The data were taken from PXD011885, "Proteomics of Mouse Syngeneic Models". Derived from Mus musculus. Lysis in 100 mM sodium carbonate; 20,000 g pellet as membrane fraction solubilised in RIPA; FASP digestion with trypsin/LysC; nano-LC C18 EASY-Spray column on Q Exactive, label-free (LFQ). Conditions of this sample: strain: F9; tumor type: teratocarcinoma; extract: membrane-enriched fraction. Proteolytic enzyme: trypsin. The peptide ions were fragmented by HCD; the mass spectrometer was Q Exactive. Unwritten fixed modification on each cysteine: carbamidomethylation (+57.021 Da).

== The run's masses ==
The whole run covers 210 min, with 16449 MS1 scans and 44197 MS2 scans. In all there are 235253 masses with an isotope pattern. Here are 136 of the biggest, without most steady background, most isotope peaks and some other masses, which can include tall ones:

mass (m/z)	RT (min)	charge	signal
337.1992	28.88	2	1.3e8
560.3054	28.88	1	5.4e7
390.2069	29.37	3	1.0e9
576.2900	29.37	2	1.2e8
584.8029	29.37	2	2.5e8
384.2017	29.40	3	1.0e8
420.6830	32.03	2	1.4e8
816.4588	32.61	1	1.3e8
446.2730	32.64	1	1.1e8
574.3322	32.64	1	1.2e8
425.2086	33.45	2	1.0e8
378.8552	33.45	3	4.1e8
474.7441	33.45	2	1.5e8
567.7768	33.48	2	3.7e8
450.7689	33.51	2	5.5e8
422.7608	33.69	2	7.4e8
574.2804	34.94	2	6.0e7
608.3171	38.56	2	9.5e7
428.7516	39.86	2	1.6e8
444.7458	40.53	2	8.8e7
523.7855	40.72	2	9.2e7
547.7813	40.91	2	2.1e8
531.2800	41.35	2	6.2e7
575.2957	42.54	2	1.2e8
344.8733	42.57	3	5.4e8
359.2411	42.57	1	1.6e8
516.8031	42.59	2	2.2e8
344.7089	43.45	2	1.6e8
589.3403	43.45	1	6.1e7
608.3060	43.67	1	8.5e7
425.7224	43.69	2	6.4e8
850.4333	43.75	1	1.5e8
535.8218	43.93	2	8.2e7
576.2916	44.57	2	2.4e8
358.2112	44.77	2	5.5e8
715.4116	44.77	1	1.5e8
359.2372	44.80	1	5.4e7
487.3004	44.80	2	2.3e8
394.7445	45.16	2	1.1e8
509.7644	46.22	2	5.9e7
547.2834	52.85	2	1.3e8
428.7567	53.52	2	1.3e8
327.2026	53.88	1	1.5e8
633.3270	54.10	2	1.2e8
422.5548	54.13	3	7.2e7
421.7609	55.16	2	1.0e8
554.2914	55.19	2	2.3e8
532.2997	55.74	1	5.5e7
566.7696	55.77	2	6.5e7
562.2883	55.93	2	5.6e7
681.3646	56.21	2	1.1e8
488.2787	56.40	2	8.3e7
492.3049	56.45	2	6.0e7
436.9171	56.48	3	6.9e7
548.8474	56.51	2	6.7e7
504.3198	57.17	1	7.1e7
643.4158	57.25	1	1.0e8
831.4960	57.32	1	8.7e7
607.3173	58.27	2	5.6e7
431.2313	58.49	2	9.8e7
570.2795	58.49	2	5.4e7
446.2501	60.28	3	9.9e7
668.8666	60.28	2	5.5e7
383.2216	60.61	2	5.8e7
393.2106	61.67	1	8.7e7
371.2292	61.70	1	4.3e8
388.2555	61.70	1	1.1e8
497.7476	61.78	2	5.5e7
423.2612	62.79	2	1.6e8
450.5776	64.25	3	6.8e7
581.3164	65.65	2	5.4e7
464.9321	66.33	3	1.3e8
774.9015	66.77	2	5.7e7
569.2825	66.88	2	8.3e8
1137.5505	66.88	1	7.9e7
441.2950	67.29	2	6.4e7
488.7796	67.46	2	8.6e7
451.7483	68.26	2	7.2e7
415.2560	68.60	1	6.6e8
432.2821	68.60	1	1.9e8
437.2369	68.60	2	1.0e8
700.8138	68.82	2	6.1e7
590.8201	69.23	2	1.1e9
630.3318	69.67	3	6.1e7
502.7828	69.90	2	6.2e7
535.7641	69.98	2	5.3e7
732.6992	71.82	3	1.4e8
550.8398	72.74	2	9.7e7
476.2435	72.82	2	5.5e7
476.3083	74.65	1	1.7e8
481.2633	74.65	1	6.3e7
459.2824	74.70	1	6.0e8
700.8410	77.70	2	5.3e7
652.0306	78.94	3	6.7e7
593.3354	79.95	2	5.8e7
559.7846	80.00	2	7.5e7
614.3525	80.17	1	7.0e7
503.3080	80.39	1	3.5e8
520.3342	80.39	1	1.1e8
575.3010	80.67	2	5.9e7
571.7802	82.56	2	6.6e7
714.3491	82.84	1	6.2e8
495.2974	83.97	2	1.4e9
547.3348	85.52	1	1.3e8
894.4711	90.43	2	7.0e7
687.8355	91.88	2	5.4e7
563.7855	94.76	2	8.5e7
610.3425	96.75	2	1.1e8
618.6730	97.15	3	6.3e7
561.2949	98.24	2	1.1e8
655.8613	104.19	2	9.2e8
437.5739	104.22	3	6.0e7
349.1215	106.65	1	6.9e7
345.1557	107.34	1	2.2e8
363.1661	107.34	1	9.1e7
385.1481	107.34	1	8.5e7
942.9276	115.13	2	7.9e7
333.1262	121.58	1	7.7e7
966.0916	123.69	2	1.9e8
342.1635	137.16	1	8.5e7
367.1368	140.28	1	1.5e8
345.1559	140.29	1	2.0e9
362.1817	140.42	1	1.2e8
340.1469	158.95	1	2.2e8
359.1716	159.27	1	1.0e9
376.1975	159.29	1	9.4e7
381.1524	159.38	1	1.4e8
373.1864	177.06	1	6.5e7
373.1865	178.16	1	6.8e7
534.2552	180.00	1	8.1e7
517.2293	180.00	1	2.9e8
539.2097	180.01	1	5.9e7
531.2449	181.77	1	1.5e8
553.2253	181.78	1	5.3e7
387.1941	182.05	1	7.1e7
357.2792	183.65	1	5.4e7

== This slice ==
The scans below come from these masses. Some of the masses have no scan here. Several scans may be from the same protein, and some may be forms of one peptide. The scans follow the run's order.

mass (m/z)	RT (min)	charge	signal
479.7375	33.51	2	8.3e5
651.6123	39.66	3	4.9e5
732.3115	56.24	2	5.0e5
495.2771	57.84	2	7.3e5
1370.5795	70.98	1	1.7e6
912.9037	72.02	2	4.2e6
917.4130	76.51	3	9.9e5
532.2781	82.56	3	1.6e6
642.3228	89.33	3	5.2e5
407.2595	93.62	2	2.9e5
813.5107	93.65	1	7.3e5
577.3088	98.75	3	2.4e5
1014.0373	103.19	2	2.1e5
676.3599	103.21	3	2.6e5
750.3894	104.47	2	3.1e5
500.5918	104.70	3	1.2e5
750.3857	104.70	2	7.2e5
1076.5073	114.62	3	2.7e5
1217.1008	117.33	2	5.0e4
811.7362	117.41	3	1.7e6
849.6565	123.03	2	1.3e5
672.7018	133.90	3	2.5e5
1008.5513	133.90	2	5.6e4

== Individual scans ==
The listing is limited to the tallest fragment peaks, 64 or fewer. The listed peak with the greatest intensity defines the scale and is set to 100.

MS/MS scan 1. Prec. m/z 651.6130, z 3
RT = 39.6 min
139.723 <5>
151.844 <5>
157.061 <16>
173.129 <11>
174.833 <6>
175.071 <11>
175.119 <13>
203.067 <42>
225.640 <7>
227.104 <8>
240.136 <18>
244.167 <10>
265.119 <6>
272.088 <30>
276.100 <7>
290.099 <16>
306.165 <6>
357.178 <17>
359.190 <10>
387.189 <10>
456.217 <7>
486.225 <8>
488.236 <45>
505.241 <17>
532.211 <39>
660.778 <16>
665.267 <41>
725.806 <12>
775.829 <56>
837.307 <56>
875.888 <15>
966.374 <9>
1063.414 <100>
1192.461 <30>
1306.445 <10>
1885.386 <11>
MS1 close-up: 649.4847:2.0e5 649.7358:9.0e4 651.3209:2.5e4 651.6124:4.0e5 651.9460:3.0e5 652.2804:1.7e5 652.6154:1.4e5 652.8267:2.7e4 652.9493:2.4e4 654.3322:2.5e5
Best candidate: SDSITEKEPEGDCSQDR
Confidence: 99%
Runners-up: none
Peak assignments: 175.07 = a2+, 175.12 = y1+, 203.07 = b2+, 227.10 = int EP, 272.09 = b3-H2O+, 290.10 = b3+, 387.19 = int EKE, 486.23 = b5-H2O+, 488.24 = int TEKE, 505.24 = y4+, 532.21 = y9++, 660.78 = y11++, 665.27 = y5+, 775.83 = y13++, 837.31 = y7+, 875.89 = y15++, 966.37 = y8+, 1063.41 = y9+, 1192.46 = y10+

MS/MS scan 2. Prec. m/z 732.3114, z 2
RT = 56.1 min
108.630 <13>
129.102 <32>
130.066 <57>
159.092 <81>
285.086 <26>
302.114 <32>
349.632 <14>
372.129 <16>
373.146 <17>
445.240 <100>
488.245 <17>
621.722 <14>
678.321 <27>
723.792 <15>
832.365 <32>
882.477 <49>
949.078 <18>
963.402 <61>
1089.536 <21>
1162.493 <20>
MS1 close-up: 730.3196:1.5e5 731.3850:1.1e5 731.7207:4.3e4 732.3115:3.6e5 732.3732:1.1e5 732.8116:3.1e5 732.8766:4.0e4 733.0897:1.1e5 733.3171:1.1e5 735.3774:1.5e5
Best candidate: WDAQMEEEPSNK
Confidence: 90%
Runners-up: none
Peak assignments: 129.10 = y1-H2O+, 159.09 = imm. W, 302.11 = b2+, 373.15 = b3+, 445.24 = y4+, 723.79 = parent-NH3++, 832.37 = y7+, 963.40 = y8+, 1162.49 = y10+

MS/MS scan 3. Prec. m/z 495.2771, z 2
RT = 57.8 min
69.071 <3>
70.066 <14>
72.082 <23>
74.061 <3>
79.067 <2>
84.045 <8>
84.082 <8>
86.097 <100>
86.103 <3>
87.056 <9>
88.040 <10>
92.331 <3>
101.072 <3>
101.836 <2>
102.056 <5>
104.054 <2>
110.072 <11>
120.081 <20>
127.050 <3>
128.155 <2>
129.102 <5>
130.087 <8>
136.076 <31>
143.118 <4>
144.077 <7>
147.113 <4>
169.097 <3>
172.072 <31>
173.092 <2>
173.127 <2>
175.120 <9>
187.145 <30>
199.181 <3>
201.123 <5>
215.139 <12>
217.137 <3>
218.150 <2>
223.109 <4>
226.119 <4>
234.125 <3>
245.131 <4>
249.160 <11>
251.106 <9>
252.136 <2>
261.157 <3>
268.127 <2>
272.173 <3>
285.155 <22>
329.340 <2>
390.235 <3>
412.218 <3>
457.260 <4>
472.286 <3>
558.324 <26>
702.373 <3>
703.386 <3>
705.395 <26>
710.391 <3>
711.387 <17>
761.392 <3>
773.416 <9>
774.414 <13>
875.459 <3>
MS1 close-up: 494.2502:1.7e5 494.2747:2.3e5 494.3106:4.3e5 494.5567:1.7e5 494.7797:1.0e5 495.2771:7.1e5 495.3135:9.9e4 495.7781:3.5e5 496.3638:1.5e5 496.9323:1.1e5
Best candidate: NGIFPATAAK
Confidence: 99%
Runners-up: none
Peak assignments: 70.07 = imm. P, 74.06 = imm. T, 84.08 = imm. K-NH3, 86.10 = imm. L/I, 87.06 = a1+, 120.08 = imm. F, 129.10 = y1-H2O+, 130.09 = y1-NH3+, 144.08 = a2+, 147.11 = y1+, 169.10 = int PA, 172.07 = b2+, 173.09 = int AT, 201.12 = y2-NH3+, 218.15 = y2+, 245.13 = int FP, 268.13 = b3-NH3+, 285.16 = b3+, 390.24 = y4+, 412.22 = int PATAA, 558.32 = y6+, 705.40 = y7+

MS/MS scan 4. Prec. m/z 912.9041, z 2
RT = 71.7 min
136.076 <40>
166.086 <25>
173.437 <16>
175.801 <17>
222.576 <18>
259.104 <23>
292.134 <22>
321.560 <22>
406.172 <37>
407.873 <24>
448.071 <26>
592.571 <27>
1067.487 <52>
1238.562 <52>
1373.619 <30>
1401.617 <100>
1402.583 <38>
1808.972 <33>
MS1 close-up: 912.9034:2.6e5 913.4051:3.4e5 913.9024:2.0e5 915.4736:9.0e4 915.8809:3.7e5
Best candidate: unidentified

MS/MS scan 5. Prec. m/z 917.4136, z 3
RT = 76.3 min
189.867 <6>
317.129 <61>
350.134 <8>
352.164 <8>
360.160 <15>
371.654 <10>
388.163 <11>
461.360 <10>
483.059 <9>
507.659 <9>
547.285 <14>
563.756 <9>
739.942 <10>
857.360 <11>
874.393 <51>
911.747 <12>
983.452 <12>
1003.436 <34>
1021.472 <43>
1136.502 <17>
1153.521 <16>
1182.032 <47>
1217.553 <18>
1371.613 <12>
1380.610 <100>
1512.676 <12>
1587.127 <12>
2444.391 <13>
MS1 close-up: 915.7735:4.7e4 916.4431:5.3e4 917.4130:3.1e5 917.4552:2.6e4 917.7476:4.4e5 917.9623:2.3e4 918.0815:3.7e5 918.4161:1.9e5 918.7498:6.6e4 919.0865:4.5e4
Best candidate: MGQAGSTISNSHAQPFDFPDDSQNAK
Confidence: 90%
Runners-up: none
Peak assignments: 317.13 = b3+, 388.16 = b4+, 547.29 = y5+, 857.36 = y8-NH3+, 874.39 = y8+, 1153.52 = y21++, 1182.03 = y22++, 1217.55 = y23++, 1380.61 = y12+

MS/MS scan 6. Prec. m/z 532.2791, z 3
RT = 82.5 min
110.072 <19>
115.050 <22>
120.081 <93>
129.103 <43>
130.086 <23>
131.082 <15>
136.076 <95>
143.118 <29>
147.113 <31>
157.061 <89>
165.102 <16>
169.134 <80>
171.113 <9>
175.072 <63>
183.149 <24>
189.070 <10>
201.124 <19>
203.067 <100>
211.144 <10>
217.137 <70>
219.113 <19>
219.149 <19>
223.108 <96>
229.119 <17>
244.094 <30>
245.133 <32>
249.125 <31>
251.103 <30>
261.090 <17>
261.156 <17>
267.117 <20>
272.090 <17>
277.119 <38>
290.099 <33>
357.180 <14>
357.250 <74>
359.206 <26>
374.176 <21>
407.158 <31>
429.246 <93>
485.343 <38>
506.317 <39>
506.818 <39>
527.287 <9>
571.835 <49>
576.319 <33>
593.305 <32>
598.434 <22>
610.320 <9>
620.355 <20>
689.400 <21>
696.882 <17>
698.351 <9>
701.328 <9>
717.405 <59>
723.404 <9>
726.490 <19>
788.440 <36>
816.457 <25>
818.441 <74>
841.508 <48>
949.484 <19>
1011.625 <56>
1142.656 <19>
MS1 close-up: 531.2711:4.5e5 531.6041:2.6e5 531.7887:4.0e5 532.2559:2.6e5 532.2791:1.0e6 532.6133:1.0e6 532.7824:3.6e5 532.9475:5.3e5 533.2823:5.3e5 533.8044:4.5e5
Best candidate: SDSYMGLDQIKPLK
Confidence: 99%
Runners-up: none
Peak assignments: 129.10 = y1-H2O+, 130.09 = y1-NH3+, 136.08 = imm. Y, 147.11 = y1+, 175.07 = a2+, 203.07 = b2+, 272.09 = b3-H2O+, 290.10 = b3+, 357.18 = int LDQ, 357.25 = y3+, 485.34 = y4+, 506.32 = y9++, 506.82 = y9++ 13C, 571.84 = y10++, 598.43 = y5+, 696.88 = y12++, 726.49 = y6+, 841.51 = y7+, 1011.63 = y9+, 1142.66 = y10+

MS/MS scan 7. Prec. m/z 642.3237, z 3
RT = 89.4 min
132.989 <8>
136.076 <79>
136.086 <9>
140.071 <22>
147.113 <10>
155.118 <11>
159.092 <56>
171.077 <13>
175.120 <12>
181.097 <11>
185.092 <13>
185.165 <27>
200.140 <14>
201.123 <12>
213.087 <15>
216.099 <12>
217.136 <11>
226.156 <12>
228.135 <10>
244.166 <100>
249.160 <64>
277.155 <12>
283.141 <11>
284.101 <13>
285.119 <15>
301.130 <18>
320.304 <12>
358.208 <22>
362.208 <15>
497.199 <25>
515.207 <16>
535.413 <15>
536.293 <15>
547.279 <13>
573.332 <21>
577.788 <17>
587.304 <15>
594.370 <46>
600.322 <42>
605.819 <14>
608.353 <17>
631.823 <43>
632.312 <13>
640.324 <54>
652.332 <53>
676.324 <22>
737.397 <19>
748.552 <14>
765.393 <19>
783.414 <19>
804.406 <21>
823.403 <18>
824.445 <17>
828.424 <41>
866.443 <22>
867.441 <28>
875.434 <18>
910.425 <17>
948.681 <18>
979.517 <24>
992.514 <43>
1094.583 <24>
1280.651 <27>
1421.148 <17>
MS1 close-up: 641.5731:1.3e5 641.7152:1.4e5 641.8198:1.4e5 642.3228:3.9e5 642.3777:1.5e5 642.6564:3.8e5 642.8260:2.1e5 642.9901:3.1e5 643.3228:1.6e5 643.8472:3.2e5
Best candidate: ETTNSIWNIEEHINPK
Confidence: 99%
Runners-up: none
Peak assignments: 147.11 = y1+, 159.09 = imm. W, 213.09 = b2-H2O+, 226.16 = y2-H2O+, 244.17 = y2+, 358.21 = y3+, 515.21 = b5-H2O+, 547.28 = y9++, 608.35 = y5+, 631.82 = y10-NH3++, 640.32 = y10++, 737.40 = y6+, 866.44 = y7+, 979.52 = y8+

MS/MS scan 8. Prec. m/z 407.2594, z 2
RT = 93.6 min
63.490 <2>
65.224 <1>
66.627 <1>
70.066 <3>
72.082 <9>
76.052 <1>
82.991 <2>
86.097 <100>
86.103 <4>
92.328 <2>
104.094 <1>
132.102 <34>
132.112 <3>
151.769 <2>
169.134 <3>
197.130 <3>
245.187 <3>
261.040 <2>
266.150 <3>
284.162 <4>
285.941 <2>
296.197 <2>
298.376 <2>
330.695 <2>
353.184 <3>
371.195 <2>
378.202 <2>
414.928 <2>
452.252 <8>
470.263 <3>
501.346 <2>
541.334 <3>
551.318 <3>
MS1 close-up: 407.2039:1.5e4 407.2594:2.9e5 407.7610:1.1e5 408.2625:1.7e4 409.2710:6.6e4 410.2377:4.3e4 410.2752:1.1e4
Best candidate: VPVSSVLI
Confidence: 99%
Runners-up: none
Peak assignments: 70.07 = imm. P, 72.08 = imm. V, 86.10 = imm. L/I, 132.10 = y1+, 169.13 = a2+, 197.13 = b2+, 245.19 = y2+, 266.15 = int PVS-H2O, 284.16 = int PVS, 296.20 = b3+, 371.20 = int PVSS, 452.25 = b5-H2O+, 470.26 = b5+, 551.32 = b6-H2O+

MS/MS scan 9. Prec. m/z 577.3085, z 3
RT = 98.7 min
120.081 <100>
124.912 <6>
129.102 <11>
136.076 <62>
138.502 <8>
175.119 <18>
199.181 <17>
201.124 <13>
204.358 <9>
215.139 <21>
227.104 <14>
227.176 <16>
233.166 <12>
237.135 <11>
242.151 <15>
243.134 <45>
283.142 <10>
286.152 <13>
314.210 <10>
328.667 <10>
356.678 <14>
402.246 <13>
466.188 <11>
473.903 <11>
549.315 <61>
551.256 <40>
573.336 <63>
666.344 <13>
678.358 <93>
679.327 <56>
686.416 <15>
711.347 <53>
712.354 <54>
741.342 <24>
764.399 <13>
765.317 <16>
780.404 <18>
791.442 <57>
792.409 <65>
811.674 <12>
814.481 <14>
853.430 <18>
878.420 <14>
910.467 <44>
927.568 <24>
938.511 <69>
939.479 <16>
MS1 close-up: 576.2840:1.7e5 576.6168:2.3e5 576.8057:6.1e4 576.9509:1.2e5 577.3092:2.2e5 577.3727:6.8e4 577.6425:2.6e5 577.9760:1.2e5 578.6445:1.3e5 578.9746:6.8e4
Best candidate: HVAENAGLFIEFVQR
Confidence: 99%
Runners-up: none
Peak assignments: 120.08 = imm. F, 175.12 = y1+, 215.14 = int IE-CO, 237.14 = b2+, 242.15 = int AGL, 243.13 = int IE, 286.15 = y2-NH3+, 402.25 = y3+, 549.32 = y4+, 551.26 = b5+, 678.36 = y5+, 791.44 = y6+, 938.51 = y7+

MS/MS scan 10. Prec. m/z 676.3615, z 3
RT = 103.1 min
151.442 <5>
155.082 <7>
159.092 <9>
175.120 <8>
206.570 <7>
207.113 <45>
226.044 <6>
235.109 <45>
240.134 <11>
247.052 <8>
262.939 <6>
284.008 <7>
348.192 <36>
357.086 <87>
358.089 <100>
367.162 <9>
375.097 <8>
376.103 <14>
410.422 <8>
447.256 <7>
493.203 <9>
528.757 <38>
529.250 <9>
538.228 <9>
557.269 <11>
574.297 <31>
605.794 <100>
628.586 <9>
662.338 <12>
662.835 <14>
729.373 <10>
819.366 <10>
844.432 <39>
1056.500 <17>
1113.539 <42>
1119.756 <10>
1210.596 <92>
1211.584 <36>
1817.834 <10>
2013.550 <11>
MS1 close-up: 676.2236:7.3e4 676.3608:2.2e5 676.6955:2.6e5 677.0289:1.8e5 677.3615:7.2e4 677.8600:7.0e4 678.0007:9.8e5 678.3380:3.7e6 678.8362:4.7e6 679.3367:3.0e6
Best candidate: SFLVASVLPGPDGNVNSPTR
Confidence: 99%
Runners-up: none
Peak assignments: 155.08 = int PG, 175.12 = y1+, 207.11 = a2+, 235.11 = b2+, 348.19 = b3+, 367.16 = int PGPD, 447.26 = b4+, 528.76 = y10++, 538.23 = int PGPDGN, 557.27 = y11++, 574.30 = y5+, 605.79 = y12++, 662.34 = y13++, 662.84 = y13++ 13C, 844.43 = y8+, 1056.50 = y10+, 1113.54 = y11+, 1210.60 = y12+

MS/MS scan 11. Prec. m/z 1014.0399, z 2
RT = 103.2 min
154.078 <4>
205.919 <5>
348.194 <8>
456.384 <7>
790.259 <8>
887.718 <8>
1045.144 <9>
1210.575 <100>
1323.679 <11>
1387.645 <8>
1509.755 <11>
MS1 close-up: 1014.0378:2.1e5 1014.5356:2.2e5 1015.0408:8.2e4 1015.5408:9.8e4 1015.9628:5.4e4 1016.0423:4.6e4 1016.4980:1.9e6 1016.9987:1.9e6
Best candidate: SFLVASVLPGPDGNVNSPTR
Confidence: 60%
Runners-up: something else, probability 40%
Peak assignments: 348.19 = b3+, 1210.58 = y12+, 1323.68 = y13+, 1509.76 = y15+

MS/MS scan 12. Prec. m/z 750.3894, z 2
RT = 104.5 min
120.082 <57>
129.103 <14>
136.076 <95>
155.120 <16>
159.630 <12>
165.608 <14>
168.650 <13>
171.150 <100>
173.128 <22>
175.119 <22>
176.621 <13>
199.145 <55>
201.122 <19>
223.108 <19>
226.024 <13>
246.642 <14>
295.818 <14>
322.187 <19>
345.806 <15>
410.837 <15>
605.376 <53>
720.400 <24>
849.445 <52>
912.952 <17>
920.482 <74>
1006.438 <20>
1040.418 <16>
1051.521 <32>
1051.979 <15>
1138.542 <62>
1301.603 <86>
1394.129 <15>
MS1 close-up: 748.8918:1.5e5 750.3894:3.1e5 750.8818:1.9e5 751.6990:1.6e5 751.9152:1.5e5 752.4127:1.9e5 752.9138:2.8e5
Best candidate: VVYSMAEDGLLFR
Confidence: 90%
Runners-up: none
Peak assignments: 120.08 = imm. F, 136.08 = imm. Y, 171.15 = a2+, 175.12 = y1+, 199.15 = b2+, 322.19 = y2+, 605.38 = y5+, 720.40 = y6+, 849.45 = y7+, 920.48 = y8+, 1051.52 = y9+, 1138.54 = y10+

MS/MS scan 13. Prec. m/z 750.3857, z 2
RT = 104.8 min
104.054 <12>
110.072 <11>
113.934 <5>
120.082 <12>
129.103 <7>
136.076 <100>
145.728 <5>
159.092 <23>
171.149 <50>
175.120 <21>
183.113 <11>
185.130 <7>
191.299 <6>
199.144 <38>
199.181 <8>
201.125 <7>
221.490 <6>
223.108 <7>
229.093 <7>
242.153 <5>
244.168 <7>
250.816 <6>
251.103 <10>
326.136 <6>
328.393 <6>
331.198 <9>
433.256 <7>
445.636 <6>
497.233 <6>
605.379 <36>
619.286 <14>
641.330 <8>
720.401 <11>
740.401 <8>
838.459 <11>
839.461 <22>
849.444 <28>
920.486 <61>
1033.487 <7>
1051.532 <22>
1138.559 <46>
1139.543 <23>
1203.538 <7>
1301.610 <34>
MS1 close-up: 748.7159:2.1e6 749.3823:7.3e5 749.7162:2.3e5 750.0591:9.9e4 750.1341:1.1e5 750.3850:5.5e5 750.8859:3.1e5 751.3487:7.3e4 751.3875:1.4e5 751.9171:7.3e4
The same precursor as scan 12 and at about the same time. Recurring here: that scan's b2+, y1+, y5+, y6+, y7+, y8+, y9+ and y10+.
Best candidate: VVYSMAEDGLLFR
Confidence: 99%
Runners-up: none
Peak assignments: 104.05 = imm. M, 120.08 = imm. F, 136.08 = imm. Y, 171.15 = a2+, 175.12 = y1+, 199.14 = b2+, 223.11 = int YS-CO, 251.10 = int YS, 605.38 = y5+, 720.40 = y6+, 849.44 = y7+, 920.49 = y8+, 1051.53 = y9+, 1138.56 = y10+, 1301.61 = y11+

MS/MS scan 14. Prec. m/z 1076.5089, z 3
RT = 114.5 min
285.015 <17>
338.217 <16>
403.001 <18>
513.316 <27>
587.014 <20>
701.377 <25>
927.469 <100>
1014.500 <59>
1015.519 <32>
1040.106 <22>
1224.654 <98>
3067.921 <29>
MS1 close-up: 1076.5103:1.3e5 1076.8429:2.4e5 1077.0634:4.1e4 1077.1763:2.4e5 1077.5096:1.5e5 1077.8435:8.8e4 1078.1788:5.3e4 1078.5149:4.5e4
Best candidate: SESAAVELEPGLEPSSCMEPISPEGMPGIAR
Confidence: 60%
Runners-up: something else, probability 40%
Peak assignments: 513.32 = y5+, 701.38 = y7+, 927.47 = y9+, 1014.50 = y10+, 1224.65 = y12+

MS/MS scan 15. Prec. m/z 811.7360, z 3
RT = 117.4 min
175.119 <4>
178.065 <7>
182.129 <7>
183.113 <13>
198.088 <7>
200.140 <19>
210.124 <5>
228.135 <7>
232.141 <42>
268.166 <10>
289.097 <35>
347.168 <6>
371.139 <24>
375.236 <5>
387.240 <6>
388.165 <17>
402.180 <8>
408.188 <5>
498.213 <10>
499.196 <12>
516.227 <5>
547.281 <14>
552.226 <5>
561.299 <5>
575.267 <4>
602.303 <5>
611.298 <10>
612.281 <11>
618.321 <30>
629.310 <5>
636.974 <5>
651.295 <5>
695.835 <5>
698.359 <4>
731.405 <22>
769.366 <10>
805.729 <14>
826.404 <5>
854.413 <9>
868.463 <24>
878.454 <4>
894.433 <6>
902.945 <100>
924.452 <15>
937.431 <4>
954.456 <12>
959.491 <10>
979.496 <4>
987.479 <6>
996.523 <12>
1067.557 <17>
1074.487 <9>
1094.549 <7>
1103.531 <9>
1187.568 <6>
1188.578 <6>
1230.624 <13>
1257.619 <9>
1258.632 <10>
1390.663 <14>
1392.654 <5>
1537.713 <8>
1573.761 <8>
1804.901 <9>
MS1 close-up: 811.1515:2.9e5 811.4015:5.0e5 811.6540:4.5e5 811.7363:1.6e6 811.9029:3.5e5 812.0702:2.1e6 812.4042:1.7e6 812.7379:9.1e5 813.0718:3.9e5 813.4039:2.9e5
Best candidate: QVCQLPGLFCYAQHIASIDGR
Confidence: 99%
Runners-up: none
Peak assignments: 175.12 = y1+, 200.14 = a2+, 210.12 = b2-H2O+, 228.14 = b2+, 232.14 = y2+, 268.17 = int LPG, 289.10 = int CQ, 347.17 = y3+, 371.14 = b3-NH3+, 388.17 = b3+, 402.18 = int CQL, 498.21 = b4-H2O+, 499.20 = b4-NH3+, 516.23 = b4+, 547.28 = y5+, 575.27 = int PGLFC, 611.30 = b5-H2O+, 612.28 = b5-NH3+, 618.32 = y6+, 629.31 = b5+, 695.84 = y12++, 731.41 = y7+, 769.37 = y13++, 805.73 = parent-H2O+++, 854.41 = y15++, 868.46 = y8+, 878.45 = b8-H2O+, 894.43 = y16-NH3++, 902.95 = y16++, 959.49 = y17++, 979.50 = y9-NH3+, 987.48 = b17++, 996.52 = y9+, 1067.56 = y10+, 1103.53 = y19++, 1230.62 = y11+, 1390.66 = y12+, 1537.71 = y13+, 1804.90 = y16+

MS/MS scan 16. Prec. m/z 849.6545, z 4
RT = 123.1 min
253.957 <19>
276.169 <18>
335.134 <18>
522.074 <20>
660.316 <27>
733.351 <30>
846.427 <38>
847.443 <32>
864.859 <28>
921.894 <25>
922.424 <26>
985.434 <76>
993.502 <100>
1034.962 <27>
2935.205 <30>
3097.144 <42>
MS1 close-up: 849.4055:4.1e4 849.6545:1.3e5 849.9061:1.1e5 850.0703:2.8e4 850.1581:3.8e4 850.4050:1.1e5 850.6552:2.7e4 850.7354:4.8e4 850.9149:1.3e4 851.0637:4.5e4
Best candidate: YGNVSHFVNHSCDPNLQVFSVFIDNLDTR as its M+1 isotope
Confidence: 90%
Runners-up: none
Peak assignments: 276.17 = y2+, 335.13 = b3+, 733.35 = y6+, 846.43 = y7+, 864.86 = b15++, 985.43 = b17++, 993.50 = y8+, 1034.96 = b18++

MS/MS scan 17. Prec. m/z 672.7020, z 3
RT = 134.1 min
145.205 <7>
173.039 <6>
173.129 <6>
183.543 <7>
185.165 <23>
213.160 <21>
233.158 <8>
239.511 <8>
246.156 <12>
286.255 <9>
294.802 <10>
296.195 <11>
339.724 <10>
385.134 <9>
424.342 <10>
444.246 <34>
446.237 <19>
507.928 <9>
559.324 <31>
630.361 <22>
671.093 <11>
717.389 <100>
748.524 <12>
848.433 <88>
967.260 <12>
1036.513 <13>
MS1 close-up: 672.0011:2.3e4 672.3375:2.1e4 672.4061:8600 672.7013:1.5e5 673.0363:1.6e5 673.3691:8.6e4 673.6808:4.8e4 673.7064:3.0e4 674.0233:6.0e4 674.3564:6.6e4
Best candidate: VLTVTAVQENLMSALAEAR
Confidence: 90%
Runners-up: none
Peak assignments: 185.17 = a2+, 213.16 = b2+, 246.16 = y2+, 296.20 = b3-H2O+, 446.24 = y4+, 559.32 = y5+, 630.36 = y6+, 717.39 = y7+, 848.43 = y8+

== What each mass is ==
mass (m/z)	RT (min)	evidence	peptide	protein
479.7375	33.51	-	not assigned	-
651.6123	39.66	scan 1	SDSITEKEPEGDCSQDR	Gnl2
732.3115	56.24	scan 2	WDAQMEEEPSNK	Gnl2
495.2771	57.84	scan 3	NGIFPATAAK	Arl6ip6
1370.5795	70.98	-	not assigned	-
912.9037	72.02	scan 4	not assigned	-
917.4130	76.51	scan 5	MGQAGSTISNSHAQPFDFPDDSQNAK	Gja1
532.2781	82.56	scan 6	SDSYMGLDQIKPLK	Sec63
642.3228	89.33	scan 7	ETTNSIWNIEEHINPK	Pomt2
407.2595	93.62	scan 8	VPVSSVLI	Spns1
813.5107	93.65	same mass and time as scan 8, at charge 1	VPVSSVLI	Spns1
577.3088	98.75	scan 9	HVAENAGLFIEFVQR	Pogz
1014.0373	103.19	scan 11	SFLVASVLPGPDGNVNSPTR (uncertain)	Pogz, if the peptide is right
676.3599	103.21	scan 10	SFLVASVLPGPDGNVNSPTR	Pogz
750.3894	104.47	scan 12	VVYSMAEDGLLFR	Expressed sequence AU018091 (E9PWS4)
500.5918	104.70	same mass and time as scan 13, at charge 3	VVYSMAEDGLLFR	Expressed sequence AU018091 (E9PWS4)
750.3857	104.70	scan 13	VVYSMAEDGLLFR	Expressed sequence AU018091 (E9PWS4)
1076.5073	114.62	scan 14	SESAAVELEPGLEPSSCMEPISPEGMPGIAR (uncertain)	Expressed sequence AU018091 (E9PWS4), if the peptide is right
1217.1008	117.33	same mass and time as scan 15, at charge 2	QVCQLPGLFCYAQHIASIDGR	Mtch2
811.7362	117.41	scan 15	QVCQLPGLFCYAQHIASIDGR	Mtch2
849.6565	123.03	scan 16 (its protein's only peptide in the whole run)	YGNVSHFVNHSCDPNLQVFSVFIDNLDTR as its M+1 isotope	Suv39h2 (rests on one peptide)
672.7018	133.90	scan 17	VLTVTAVQENLMSALAEAR	Gart
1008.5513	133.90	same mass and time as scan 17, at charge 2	VLTVTAVQENLMSALAEAR	Gart

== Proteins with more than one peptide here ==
- Scans 1 and 2: 2 peptides of Nucleolar GTP-binding protein 2 (Gnl2, Q99LH1). These scans cover residues 502-518 and 658-669 of its 728 residues.
- Scans 9 and 10: 2 peptides of Pogo transposable element with ZNF domain (Pogz, Q8BZH4). These scans cover residues 1092-1106 and 1318-1337 of its 1409 residues. Scan 11 may belong here too.